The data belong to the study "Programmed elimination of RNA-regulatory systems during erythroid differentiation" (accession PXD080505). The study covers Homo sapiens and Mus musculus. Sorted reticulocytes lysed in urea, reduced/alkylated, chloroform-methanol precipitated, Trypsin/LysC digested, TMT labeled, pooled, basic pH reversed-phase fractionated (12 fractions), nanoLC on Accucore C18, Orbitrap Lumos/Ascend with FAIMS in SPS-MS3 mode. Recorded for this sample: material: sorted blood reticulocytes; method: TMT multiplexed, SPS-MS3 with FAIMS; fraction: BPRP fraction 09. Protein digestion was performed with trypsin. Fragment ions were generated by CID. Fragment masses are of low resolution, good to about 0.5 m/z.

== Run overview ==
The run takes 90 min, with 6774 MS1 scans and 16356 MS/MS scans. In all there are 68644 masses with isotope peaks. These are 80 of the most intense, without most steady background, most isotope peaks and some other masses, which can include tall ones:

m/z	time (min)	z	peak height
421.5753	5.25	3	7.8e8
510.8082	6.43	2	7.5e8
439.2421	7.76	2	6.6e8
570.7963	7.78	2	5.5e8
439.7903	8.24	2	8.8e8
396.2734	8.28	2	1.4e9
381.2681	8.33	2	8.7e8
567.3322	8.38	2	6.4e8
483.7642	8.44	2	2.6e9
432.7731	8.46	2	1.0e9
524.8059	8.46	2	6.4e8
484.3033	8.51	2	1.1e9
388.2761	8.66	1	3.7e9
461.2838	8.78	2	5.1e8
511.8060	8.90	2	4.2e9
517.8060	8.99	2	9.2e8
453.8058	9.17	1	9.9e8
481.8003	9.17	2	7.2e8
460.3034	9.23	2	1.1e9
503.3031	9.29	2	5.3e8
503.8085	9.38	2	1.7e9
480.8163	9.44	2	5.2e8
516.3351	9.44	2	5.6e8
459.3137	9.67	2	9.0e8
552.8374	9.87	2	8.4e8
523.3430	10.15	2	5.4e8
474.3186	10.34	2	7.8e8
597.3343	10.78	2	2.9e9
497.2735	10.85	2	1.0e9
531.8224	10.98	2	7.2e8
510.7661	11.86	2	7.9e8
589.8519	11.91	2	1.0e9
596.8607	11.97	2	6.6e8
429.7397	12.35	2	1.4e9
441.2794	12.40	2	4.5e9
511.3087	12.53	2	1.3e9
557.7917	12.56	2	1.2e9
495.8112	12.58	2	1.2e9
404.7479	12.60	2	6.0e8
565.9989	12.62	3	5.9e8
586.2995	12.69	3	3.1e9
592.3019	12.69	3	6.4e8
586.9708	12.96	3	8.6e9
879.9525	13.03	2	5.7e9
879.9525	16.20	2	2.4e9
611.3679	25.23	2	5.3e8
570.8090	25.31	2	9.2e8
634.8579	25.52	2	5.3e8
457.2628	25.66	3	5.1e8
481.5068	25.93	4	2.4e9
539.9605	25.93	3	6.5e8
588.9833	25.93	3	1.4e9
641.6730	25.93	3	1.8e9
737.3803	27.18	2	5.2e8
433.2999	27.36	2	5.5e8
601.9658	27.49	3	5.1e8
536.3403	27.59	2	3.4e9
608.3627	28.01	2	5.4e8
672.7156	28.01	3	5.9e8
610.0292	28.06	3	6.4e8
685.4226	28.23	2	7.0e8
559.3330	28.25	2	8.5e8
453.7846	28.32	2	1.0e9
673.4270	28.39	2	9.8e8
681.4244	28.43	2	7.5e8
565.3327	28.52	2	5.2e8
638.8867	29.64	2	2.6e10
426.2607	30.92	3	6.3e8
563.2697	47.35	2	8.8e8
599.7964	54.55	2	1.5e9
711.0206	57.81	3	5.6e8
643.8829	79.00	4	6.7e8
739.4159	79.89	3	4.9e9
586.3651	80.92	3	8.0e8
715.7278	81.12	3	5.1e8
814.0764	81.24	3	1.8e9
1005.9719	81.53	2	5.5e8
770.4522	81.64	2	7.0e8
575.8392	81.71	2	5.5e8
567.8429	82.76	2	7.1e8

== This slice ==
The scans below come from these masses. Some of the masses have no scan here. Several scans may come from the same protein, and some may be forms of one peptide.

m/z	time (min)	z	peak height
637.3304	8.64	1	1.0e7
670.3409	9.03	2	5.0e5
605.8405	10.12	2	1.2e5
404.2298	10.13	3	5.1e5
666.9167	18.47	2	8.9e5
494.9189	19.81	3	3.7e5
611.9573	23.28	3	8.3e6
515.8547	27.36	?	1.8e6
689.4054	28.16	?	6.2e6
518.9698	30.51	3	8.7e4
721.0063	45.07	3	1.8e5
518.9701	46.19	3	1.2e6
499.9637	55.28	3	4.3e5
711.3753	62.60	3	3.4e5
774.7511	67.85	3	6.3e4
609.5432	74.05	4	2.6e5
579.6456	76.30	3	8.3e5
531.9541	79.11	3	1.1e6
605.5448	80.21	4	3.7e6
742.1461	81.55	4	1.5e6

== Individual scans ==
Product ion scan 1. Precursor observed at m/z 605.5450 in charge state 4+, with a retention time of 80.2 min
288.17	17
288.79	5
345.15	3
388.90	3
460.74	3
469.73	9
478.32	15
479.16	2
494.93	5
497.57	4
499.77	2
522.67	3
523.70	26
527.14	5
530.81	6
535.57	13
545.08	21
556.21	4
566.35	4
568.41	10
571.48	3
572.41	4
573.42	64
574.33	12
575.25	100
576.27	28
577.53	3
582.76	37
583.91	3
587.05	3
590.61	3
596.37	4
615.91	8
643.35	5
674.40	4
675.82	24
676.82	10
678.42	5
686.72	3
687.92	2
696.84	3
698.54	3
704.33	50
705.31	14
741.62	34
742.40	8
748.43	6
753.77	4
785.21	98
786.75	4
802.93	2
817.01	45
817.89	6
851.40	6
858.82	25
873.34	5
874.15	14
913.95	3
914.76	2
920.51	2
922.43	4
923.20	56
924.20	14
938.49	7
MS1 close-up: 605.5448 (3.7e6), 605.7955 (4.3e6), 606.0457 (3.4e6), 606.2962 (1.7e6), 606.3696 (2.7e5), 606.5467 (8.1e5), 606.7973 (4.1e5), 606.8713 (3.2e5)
Best candidate: (tmt)-DIDMFSMC(cam)EHHLVPFVGR 99%
From: GTP cyclohydrolase 1 (Gch1, Q05915)
Peaks accounted for:
| m/z | ion |
|---|---|
| 288.17 | y5++ |
| 345.15 | b1 |
| 469.73 | b6++ |
| 478.32 | y4 |
| 479.16 | y4 iso1 |
| 523.70 | y13+++ |
| 573.42 | b3 |
| 574.33 | b3 iso1 |
| 575.25 | y5 |
| 576.27 | y5 iso1 |
| 582.76 | b12+++ |
| 674.40 | y6 |
| 675.82 | y11++ |
| 704.33 | b4 |
| 705.31 | b4 iso1 |
| 741.62 | y12++ |
| 748.43 | b10++ |
| 785.21 | y13++ |
| 817.01 | b11++ |
| 851.40 | b5 |
| 858.82 | y14++ |
| 873.34 | b12++ |
| 923.20 | b13++ |
| 938.49 | b6 |

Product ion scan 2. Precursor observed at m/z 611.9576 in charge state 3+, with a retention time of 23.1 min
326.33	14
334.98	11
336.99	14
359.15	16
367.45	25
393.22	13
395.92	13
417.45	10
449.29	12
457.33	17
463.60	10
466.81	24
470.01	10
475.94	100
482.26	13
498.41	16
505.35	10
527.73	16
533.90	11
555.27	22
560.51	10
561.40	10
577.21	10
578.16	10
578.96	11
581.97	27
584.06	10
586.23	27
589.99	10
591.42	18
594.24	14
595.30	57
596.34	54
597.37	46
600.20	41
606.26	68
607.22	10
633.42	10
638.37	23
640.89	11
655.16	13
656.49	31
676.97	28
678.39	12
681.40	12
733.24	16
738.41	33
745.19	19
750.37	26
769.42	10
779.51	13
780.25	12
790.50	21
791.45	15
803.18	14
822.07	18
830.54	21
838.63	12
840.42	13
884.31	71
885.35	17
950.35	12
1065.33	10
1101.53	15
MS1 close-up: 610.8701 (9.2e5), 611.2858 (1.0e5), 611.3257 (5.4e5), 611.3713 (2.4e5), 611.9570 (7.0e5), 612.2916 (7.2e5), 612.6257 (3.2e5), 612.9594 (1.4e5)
Best candidate: (tmt)-EPVTIDC(cam)GHNFC(cam)R 99%
From: Tripartite motif-containing protein 10 (Trim10, Q9WUH5)
Peaks accounted for:
| m/z | ion |
|---|---|
| 334.98 | y2 |
| 359.15 | b1 |
| 395.92 | y6++ |
| 475.94 | y7++ |
| 482.26 | y3 |
| 555.27 | b3 |
| 589.99 | y9++ |
| 606.26 | precursor-H2O+++ |
| 638.37 | b4-H2O |
| 656.49 | b4 |
| 676.97 | b10++ |
| 733.24 | y5 |
| 738.41 | y12++ |
| 750.37 | b11++ |
| 769.42 | b5 |
| 790.50 | y6 |
| 830.54 | b12++ |
| 884.31 | b6 |
| 885.35 | b6 iso1 |
| 950.35 | y7 |
| 1065.33 | y8 |
| 1101.53 | b8 |

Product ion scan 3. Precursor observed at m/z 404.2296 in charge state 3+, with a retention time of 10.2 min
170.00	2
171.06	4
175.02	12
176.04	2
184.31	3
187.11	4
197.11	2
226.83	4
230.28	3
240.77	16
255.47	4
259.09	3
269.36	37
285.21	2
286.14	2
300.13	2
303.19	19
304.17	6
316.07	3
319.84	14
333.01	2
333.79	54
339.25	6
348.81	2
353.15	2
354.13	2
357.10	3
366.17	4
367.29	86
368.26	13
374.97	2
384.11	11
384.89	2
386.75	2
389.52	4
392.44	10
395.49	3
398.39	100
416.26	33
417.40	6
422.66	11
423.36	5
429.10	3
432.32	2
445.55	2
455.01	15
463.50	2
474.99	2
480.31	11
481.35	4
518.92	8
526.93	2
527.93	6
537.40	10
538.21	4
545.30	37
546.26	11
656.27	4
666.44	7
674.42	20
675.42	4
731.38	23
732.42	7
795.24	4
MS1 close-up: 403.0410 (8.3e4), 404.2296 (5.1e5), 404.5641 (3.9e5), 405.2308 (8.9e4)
Best candidate: (tmt)-HLGEELQR 99%
From: ATP-binding cassette sub-family C member 4 (Abcc4, E9Q236)
Peaks accounted for:
| m/z | ion |
|---|---|
| 175.02 | y1 |
| 240.77 | b2++ |
| 269.36 | b3++ |
| 285.21 | y2-H2O |
| 286.14 | y2-NH3 |
| 303.19 | y2 |
| 333.79 | b4++ |
| 339.25 | a1 |
| 366.17 | y6++ |
| 367.29 | b1 |
| 368.26 | b1 iso1 |
| 416.26 | y3 |
| 417.40 | y3 iso1 |
| 422.66 | y7++ |
| 455.01 | b6++ |
| 480.31 | b2 |
| 481.35 | b2 iso1 |
| 518.92 | b7++ |
| 537.40 | b3 |
| 538.21 | b3 iso1 |
| 545.30 | y4 |
| 546.26 | y4 iso1 |
| 666.44 | b4 |
| 674.42 | y5 |
| 675.42 | y5 iso1 |
| 731.38 | y6 |
| 732.42 | y6 iso1 |

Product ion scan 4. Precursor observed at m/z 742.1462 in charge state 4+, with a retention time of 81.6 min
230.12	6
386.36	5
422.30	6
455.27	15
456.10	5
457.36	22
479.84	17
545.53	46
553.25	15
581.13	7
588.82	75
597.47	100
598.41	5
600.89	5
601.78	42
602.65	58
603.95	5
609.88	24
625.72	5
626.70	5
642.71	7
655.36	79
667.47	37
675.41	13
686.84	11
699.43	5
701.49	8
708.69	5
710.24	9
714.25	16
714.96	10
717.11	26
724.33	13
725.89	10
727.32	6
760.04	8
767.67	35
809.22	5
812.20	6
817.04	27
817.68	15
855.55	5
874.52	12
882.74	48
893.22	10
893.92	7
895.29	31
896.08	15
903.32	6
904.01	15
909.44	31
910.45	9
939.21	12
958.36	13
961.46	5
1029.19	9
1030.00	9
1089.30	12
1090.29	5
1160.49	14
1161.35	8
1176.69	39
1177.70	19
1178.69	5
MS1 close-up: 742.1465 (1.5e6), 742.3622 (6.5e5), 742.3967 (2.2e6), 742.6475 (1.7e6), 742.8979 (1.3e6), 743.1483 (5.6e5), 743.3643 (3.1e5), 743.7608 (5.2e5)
Best candidate: (tmt)-DIQEGADMLMVK(tmt)PGLPYLDM(ox)VR 99%
From: Delta-aminolevulinic acid dehydratase (Alad, P10518)
Peaks accounted for:
| m/z | ion |
|---|---|
| 455.27 | y7++ |
| 479.84 | b7++ |
| 588.82 | y13+++ or y10++ |
| 601.78 | b9++ |
| 626.70 | y14+++ |
| 667.47 | b10++ |
| 717.11 | b11++ |
| 767.67 | y11++ |
| 812.20 | y6 |
| 817.04 | y12++ |
| 882.74 | y13++ |
| 895.29 | b12++ |
| 909.44 | y7 |
| 910.45 | y7 iso1 |
| 939.21 | y14++ |
| 958.36 | b7 |
| 1029.19 | b15++ |
| 1176.69 | y10 |
| 1177.70 | y10 iso1 |

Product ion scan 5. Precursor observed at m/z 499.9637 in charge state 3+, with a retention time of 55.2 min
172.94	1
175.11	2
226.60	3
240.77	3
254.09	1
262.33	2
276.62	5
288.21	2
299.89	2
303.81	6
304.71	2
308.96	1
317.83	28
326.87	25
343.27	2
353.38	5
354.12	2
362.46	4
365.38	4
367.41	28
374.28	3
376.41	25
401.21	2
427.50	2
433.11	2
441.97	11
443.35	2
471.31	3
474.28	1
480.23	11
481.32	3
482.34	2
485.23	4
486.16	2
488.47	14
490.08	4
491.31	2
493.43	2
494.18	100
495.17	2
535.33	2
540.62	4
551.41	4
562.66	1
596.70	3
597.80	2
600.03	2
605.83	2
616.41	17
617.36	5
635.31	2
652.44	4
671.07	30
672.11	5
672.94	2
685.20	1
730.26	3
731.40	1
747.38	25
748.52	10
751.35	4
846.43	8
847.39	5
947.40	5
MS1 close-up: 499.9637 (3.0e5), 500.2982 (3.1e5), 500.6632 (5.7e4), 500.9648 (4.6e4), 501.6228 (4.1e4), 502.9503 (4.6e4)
Best candidate: (tmt)-LHATVMNTLLR 99%
From: Activating signal cointegrator 1 complex subunit 1 (Ascc1, Q9D8Z1)
Peaks accounted for:
| m/z | ion |
|---|---|
| 288.21 | y2 |
| 317.83 | b4-H2O++ |
| 326.87 | b4++ |
| 343.27 | b1 |
| 367.41 | b5-H2O++ |
| 374.28 | y6++ |
| 376.41 | b5++ |
| 401.21 | y3 |
| 441.97 | b6++ |
| 480.23 | b2 |
| 481.32 | b2 iso1 |
| 485.23 | y4-NH3 |
| 494.18 | precursor-H2O+++ |
| 551.41 | b3 |
| 616.41 | y5 |
| 617.36 | y5 iso1 |
| 652.44 | b4 |
| 747.38 | y6 |
| 748.52 | y6 iso1 |
| 751.35 | b5 |
| 846.43 | y7 |
| 847.39 | y7 iso1 |
| 947.40 | y8 |

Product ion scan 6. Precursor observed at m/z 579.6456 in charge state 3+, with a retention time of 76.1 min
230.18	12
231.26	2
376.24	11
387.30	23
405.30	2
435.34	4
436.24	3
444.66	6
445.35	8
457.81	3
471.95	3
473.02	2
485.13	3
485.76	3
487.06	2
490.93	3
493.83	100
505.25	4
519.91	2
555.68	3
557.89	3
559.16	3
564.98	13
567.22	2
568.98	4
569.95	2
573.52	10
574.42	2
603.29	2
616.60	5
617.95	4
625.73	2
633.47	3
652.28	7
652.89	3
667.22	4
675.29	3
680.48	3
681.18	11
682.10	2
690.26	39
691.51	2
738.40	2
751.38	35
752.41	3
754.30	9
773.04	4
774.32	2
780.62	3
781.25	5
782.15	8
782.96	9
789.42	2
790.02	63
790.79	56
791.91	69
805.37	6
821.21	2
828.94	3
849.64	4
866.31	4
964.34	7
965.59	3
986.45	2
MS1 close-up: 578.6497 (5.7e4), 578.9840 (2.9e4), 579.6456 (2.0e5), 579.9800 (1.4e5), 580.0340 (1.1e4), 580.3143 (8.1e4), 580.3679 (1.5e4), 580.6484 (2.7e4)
Best candidate: (tmt)-GTNYLADVFEK(tmt) and a sodium ion in place of a proton (+21.982 Da), position not fixed by the fragments 40%
From: Protein S100-A7 (S100A7, P31151, Homo sapiens), if the peptide is right
Peaks accounted for:
| m/z | ion |
|---|---|
| 376.24 | y1 |
| 444.66 | y5++ |
| 493.83 | b7++ |
| 505.25 | y2 |
| 573.52 | precursor-H2O+++ |
| 652.28 | y3 |
| 675.29 | y9++ |
| 681.18 | b10++ |
| 751.38 | y4 |
| 752.41 | y4 iso1 |
| 986.45 | b7 |

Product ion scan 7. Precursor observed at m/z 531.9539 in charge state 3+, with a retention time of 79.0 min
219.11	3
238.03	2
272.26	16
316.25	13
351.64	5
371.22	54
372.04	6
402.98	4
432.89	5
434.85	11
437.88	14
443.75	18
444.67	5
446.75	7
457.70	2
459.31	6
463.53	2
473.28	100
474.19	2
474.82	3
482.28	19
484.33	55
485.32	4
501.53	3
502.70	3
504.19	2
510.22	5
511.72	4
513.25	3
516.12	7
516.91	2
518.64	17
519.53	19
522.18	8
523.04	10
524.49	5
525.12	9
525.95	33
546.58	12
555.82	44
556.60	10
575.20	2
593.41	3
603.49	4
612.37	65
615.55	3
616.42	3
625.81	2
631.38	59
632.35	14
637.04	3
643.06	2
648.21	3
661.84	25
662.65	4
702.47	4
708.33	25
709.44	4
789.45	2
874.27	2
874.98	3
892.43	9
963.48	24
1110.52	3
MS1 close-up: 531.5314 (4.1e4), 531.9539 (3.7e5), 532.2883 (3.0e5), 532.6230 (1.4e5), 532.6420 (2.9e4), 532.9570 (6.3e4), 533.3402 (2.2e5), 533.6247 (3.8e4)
Best candidate: (tmt)-ESFDPSAFLVPR 99%
From: Ubiquitin carboxyl-terminal hydrolase 32 (Usp32, F8VPZ3) (or a close relative)
Peaks accounted for:
| m/z | ion |
|---|---|
| 272.26 | y2 |
| 316.25 | y5++ |
| 351.64 | y6++ |
| 371.22 | y3 |
| 372.04 | y3 iso1 |
| 434.85 | y8-H2O++ |
| 437.88 | b6-H2O++ |
| 443.75 | y8++ |
| 446.75 | b6++ |
| 473.28 | b7-H2O++ |
| 482.28 | b7++ |
| 484.33 | y4 |
| 485.32 | y4 iso1 |
| 525.95 | precursor-H2O+++ |
| 555.82 | b8++ |
| 593.41 | b3 |
| 612.37 | b9++ |
| 631.38 | y5 |
| 632.35 | y5 iso1 |
| 661.84 | b10++ |
| 702.47 | y6 |
| 708.33 | b4 |
| 709.44 | b4 iso1 |
| 789.45 | y7 |
| 892.43 | b6 |
| 963.48 | b7 |
| 1110.52 | b8 |

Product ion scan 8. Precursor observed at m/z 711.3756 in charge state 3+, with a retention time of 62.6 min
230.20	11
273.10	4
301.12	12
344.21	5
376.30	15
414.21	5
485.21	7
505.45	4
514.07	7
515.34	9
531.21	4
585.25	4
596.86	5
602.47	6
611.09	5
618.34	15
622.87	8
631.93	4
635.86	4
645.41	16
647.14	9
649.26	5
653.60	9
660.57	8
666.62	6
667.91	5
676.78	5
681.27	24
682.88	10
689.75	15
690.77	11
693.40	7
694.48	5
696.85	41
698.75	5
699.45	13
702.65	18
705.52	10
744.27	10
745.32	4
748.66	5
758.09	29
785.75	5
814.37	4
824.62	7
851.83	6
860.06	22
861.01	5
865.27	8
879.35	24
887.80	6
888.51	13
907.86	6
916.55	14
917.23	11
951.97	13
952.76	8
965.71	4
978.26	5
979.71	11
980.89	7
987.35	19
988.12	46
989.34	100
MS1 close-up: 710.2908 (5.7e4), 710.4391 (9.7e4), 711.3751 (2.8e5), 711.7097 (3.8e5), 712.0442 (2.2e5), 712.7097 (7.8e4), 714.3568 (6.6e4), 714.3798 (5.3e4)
Best candidate: (tmt)-AIAC(cam)VVTAC(cam)STELEK(tmt), carrying a sodium ion in place of a proton (+21.982 Da) at an undetermined site 90%
From: Proteasome adapter and scaffold protein ECM29 (Ecpas, Q6PDI5)
Peaks accounted for:
| m/z | ion |
|---|---|
| 273.10 | a1 |
| 301.12 | b1 |
| 376.30 | y1 |
| 414.21 | b2 |
| 485.21 | b3 |
| 505.45 | y2 |
| 618.34 | y3 |
| 622.87 | b10-H2O++ |
| 631.93 | b10++ |
| 645.41 | b4 or y9++ |
| 705.52 | precursor-H2O+++ |
| 744.27 | b5 or y11++ |
| 758.09 | b12++ |
| 814.37 | b13++ |
| 824.62 | y12++ |
| 860.06 | y13++ |
| 879.35 | b14++ |
| 916.55 | y14++ |

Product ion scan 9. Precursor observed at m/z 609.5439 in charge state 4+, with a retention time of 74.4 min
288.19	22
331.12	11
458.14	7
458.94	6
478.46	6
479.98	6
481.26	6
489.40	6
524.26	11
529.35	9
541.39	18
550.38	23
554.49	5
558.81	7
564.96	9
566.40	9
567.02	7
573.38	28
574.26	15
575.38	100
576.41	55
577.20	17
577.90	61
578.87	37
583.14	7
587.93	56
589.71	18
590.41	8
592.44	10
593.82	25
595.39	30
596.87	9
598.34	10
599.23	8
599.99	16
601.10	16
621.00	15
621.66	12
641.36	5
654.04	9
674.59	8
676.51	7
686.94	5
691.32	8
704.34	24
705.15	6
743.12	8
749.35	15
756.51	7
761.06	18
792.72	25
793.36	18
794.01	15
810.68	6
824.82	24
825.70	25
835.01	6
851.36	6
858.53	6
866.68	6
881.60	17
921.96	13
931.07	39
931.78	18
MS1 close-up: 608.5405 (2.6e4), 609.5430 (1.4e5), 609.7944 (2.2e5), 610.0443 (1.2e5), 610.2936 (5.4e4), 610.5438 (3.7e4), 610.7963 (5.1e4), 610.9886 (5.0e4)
Relative to scan 1, this peptide measures about 16.00 Da heavier. The peaks in common include scan 1's b3, b4, b5, y4, y5, y5++ and y6. Shifted by that mass, divided by the ion's charge: scan 1's b10++ to 756.51, b11++ to 824.82, b12++ to 881.60, b12+++ to 587.93, b13++ to 931.07.
Best candidate: (tmt)-DIDMFSM(ox)C(cam)EHHLVPFVGR 99%
From: GTP cyclohydrolase 1 (Gch1, Q05915)
Peaks accounted for:
| m/z | ion |
|---|---|
| 288.19 | y5++ |
| 331.12 | y3 |
| 458.14 | b2 |
| 478.46 | y4 |
| 573.38 | b3 |
| 575.38 | y5 |
| 587.93 | b12+++ |
| 674.59 | y6 |
| 704.34 | b4 |
| 705.15 | b4 iso1 |
| 749.35 | y12++ |
| 756.51 | b10++ |
| 793.36 | y13++ |
| 824.82 | b11++ |
| 851.36 | b5 |
| 866.68 | y14++ |
| 881.60 | b12++ |
| 921.96 | b13-H2O++ |
| 931.07 | b13++ |

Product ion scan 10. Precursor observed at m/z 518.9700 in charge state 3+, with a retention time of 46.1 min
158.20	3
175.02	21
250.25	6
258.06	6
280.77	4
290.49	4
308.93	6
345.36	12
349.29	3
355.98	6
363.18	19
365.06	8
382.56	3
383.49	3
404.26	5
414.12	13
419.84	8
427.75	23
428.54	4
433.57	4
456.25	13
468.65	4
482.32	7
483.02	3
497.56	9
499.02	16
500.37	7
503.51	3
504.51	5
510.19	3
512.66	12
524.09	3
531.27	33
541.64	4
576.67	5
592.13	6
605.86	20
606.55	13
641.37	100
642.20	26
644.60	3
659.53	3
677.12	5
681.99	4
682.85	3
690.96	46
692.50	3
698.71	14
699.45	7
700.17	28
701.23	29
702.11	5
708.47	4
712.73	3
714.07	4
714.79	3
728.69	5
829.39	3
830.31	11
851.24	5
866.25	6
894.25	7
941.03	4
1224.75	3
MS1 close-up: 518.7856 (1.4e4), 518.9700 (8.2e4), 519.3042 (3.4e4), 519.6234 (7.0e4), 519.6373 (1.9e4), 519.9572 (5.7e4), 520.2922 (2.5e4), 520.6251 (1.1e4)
Best candidate: (tmt)-LRPEEGIWAVR 99%
From: Tripartite motif-containing protein 10 (Trim10, Q9WUH5)
Peaks accounted for:
| m/z | ion |
|---|---|
| 175.02 | y1 |
| 250.25 | b2++ |
| 345.36 | y3 |
| 363.18 | b4++ |
| 427.75 | b5++ |
| 456.25 | b6++ |
| 482.32 | b2-NH3 |
| 499.02 | b2 |
| 512.66 | b7++ |
| 531.27 | y4 |
| 605.86 | b8++ |
| 606.55 | y10++ |
| 641.37 | b9++ |
| 690.96 | b10++ |
| 701.23 | y6 |
| 702.11 | y6 iso1 |
| 830.31 | y7 |

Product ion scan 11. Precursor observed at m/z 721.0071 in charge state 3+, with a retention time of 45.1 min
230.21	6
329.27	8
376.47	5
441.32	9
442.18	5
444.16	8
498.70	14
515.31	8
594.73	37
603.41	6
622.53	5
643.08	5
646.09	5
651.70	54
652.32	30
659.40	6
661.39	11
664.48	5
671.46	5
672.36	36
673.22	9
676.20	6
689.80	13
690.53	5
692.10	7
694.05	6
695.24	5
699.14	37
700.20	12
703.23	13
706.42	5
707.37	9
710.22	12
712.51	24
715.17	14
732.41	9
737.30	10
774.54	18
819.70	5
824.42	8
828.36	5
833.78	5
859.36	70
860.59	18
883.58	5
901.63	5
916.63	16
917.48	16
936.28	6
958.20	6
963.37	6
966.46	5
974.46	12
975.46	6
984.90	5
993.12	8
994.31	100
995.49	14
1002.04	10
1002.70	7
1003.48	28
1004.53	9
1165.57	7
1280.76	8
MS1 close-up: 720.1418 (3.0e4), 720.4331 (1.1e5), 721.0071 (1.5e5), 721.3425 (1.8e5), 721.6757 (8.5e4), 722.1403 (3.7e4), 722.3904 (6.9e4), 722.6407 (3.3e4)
Best candidate: (tmt)-VLQEYTSDDMNVAPGDR and a sodium ion in place of a proton (+21.982 Da), position not fixed by the fragments 90%
From: Brefeldin A-inhibited guanine nucleotide-exchange protein 2 (Arfgef2, A2A5R2)
Peaks accounted for:
| m/z | ion |
|---|---|
| 329.27 | b1 |
| 444.16 | y4 |
| 515.31 | y5 |
| 594.73 | b8++ |
| 651.70 | b9++ |
| 699.14 | b4 |
| 700.20 | b4 iso1 |
| 710.22 | y7-H2O |
| 715.17 | precursor-H2O+++ |
| 774.54 | b11++ |
| 859.36 | y8 or b13++ |
| 916.63 | y16++ |
| 963.37 | b6 |
| 974.46 | y9 |
| 975.46 | y9 iso1 |
| 984.90 | b16-H2O++ |
| 994.31 | b16++ |

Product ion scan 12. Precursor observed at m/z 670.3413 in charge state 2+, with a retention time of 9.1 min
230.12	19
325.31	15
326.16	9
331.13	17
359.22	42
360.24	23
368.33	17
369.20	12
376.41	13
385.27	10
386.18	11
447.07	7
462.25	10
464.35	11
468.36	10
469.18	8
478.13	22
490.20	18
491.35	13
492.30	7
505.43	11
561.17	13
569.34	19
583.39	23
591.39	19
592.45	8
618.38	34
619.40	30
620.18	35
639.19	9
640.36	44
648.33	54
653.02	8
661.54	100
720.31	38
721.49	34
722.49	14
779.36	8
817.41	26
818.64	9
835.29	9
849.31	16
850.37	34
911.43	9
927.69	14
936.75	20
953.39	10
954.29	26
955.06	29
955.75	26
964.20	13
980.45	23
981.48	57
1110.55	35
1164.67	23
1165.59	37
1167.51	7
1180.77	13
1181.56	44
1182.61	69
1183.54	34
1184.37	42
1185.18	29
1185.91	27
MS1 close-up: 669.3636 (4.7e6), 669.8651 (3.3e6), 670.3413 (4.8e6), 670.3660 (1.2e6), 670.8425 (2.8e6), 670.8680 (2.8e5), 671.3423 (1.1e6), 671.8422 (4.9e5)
Best candidate: (tmt)-EMAC(cam)NEK(tmt) 99%
From: N-acetylneuraminate-9-phosphate synthase (Nans, Q99J77)
Peaks accounted for:
| m/z | ion |
|---|---|
| 331.13 | a1 |
| 359.22 | b1 |
| 376.41 | y1 |
| 462.25 | a2 |
| 490.20 | b2 |
| 505.43 | y2 |
| 561.17 | b3 |
| 619.40 | y3 |
| 661.54 | precursor-H2O++ |
| 779.36 | y4 |
| 817.41 | b5-H2O |
| 835.29 | b5 |
| 850.37 | y5 |
| 981.48 | y6 |

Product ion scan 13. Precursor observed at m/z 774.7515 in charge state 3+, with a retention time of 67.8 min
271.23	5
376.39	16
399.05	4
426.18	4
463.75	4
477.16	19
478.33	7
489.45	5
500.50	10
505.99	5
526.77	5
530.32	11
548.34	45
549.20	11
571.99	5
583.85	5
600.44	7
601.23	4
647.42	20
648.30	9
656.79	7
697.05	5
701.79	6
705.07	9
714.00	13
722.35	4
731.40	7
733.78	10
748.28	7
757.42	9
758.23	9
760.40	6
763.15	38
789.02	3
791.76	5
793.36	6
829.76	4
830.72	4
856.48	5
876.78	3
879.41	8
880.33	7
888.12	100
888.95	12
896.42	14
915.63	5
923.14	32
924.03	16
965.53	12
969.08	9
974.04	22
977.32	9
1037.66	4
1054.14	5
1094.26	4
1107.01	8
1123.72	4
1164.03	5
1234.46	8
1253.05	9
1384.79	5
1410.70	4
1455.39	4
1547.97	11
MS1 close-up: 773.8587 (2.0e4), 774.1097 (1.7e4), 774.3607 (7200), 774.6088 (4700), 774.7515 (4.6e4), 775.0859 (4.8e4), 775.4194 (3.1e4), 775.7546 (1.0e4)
Best candidate: LGVNNNQGVNIFNYQVATK(tmt) 99%
From: Rabankyrin-5 (Ankfy1, Q810B6)
Peaks accounted for:
| m/z | ion |
|---|---|
| 376.39 | y1 |
| 477.16 | y2 |
| 478.33 | y2 iso1 |
| 505.99 | b10++ |
| 526.77 | y7++ |
| 530.32 | y3-H2O |
| 548.34 | y3 |
| 549.20 | y3 iso1 |
| 600.44 | y8++ |
| 647.42 | y4 |
| 648.30 | y4 iso1 |
| 656.79 | y9++ |
| 705.07 | y10-H2O++ |
| 714.00 | y10++ |
| 722.35 | b7-H2O |
| 757.42 | y5-H2O |
| 763.15 | y11++ |
| 888.12 | b16++ |
| 896.42 | b9 |
| 923.14 | b17++ |
| 974.04 | b18++ |
| 1123.72 | b11 |
| 1384.79 | b13 |
| 1547.97 | b14 |

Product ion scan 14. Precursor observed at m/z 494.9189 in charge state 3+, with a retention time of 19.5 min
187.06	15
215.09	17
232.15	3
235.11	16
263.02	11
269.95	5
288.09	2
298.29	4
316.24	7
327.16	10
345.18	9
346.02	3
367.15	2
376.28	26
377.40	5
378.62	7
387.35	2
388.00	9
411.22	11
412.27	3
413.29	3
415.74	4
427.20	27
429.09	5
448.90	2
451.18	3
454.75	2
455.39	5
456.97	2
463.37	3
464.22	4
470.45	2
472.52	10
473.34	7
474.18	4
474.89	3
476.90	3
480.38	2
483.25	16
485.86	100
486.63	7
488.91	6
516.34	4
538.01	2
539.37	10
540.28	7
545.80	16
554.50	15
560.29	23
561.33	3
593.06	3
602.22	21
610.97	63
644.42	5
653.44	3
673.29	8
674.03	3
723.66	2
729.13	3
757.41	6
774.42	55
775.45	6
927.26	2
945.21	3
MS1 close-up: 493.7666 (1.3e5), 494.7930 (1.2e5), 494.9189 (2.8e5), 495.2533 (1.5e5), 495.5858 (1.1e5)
Best candidate: (tmt)-M(ox)TM(ox)TMSYK(tmt) 25%; (tmt)-M(ox)TMTM(ox)SYK(tmt) 20%
Positional isomers that this scan does not fully resolve.
From: Putative uncharacterized protein FLJ36925 (Q8N9L7, Homo sapiens), if the peptide is right
Fragments explained for the first candidate:
| m/z | ion |
|---|---|
| 376.28 | y1 |
| 472.52 | b6++ |
| 539.37 | y2 |
| 554.50 | b7++ |
| 757.41 | y4 |

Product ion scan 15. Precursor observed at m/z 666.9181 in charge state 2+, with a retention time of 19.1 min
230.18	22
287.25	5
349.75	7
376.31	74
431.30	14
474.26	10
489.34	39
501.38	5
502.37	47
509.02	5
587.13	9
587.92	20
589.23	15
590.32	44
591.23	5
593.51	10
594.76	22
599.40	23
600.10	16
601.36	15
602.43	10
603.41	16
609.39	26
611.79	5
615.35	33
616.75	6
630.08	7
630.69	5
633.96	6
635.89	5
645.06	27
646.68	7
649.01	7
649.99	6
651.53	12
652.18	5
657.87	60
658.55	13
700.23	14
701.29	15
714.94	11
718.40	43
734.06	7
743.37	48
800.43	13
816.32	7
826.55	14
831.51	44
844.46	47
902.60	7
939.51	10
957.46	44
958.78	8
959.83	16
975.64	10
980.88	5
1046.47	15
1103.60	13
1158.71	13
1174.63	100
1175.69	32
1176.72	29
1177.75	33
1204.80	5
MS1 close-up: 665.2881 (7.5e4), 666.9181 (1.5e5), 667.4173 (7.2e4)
Best candidate: (tmt)-GSGAIQTIK(tmt) 99%
From: Cyclin-dependent kinase inhibitor 3 (Cdkn3, Q810P3)
Peaks accounted for:
| m/z | ion |
|---|---|
| 287.25 | b1 |
| 376.31 | y1 |
| 431.30 | b3 |
| 474.26 | a4 |
| 489.34 | y2 |
| 502.37 | b4 |
| 590.32 | y3 |
| 591.23 | y3 iso1 |
| 615.35 | b5 |
| 657.87 | precursor-H2O++ |
| 718.40 | y4 |
| 743.37 | b6 |
| 831.51 | y5 |
| 844.46 | b7 |
| 902.60 | y6 |
| 939.51 | b8-H2O |
| 957.46 | b8 |
| 1046.47 | y8 |

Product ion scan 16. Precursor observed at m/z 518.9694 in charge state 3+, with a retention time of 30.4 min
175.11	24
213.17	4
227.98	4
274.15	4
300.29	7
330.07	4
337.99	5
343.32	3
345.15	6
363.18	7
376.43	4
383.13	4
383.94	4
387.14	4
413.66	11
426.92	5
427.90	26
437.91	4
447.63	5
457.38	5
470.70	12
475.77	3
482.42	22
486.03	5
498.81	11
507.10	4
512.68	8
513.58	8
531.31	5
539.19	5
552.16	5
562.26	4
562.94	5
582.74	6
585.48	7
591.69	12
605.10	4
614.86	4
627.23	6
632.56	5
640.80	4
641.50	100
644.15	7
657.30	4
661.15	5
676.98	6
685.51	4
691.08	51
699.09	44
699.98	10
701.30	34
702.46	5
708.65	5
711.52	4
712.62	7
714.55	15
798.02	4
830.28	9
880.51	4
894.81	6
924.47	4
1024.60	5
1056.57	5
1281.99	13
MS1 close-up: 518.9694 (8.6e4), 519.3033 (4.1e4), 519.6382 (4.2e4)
The same precursor as scan 10, but 16 min earlier. The peaks in common include that scan's b7++, b9++, b10++, y1, y3, y4, y6 and y7.
Best candidate: (tmt)-LRPEEGIWAVR 99%
From: Tripartite motif-containing protein 10 (Trim10, Q9WUH5)
Peaks accounted for:
| m/z | ion |
|---|---|
| 175.11 | y1 |
| 274.15 | y2 |
| 343.32 | b1 |
| 345.15 | y3 |
| 363.18 | b4++ |
| 427.90 | b5++ |
| 482.42 | b2-NH3 |
| 512.68 | b7++ |
| 531.31 | y4 |
| 641.50 | b9++ |
| 691.08 | b10++ |
| 701.30 | y6 |
| 702.46 | y6 iso1 |
| 830.28 | y7 |
| 1024.60 | b7 |
| 1056.57 | y9 |

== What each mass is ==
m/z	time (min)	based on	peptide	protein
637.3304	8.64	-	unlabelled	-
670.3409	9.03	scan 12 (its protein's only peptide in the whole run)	(tmt)-EMAC(cam)NEK(tmt)	Nans (rests on one peptide)
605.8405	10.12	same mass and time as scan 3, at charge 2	(tmt)-HLGEELQR	Abcc4
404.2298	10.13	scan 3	(tmt)-HLGEELQR	Abcc4
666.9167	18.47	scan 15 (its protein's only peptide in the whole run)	(tmt)-GSGAIQTIK(tmt)	Cdkn3 (rests on one peptide)
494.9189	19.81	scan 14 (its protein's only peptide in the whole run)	(tmt)-M(ox)TM(ox)TMSYK(tmt) (only a guess)	Putative uncharacterized protein FLJ36925 (Q8N9L7), if the peptide is right (rests on one peptide)
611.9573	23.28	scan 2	(tmt)-EPVTIDC(cam)GHNFC(cam)R	Trim10
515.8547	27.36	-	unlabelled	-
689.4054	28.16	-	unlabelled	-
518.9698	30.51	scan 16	(tmt)-LRPEEGIWAVR	Trim10
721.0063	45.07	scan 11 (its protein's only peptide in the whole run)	(tmt)-VLQEYTSDDMNVAPGDR with a sodium ion in place of a proton (+21.982 Da); the site is not settled	Arfgef2 (rests on one peptide)
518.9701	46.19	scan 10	(tmt)-LRPEEGIWAVR	Trim10
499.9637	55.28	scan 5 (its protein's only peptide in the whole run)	(tmt)-LHATVMNTLLR	Ascc1 (rests on one peptide)
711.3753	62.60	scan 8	(tmt)-AIAC(cam)VVTAC(cam)STELEK(tmt) with a sodium ion in place of a proton (+21.982 Da); the site is not settled	Ecpas
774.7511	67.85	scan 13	LGVNNNQGVNIFNYQVATK(tmt)	Ankfy1
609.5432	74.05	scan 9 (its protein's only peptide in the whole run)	(tmt)-DIDMFSM(ox)C(cam)EHHLVPFVGR	Gch1 (rests on one peptide)
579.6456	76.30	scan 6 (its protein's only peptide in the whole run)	(tmt)-GTNYLADVFEK(tmt) with a sodium ion in place of a proton (+21.982 Da) (unlocalised) (only a guess)	S100A7, if the peptide is right (rests on one peptide)
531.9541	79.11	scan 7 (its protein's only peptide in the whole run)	(tmt)-ESFDPSAFLVPR	Usp32 (or a close relative) (rests on one peptide)
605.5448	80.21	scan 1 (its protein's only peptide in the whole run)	(tmt)-DIDMFSMC(cam)EHHLVPFVGR	Gch1 (rests on one peptide)
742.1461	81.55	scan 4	(tmt)-DIQEGADMLMVK(tmt)PGLPYLDM(ox)VR	Alad

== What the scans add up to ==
- Scans 2, 10 and 16: 2 peptides of Tripartite motif-containing protein 10 (Trim10, Q9WUH5). These scans cover residues 25-37 and 396-406 of its 489 residues.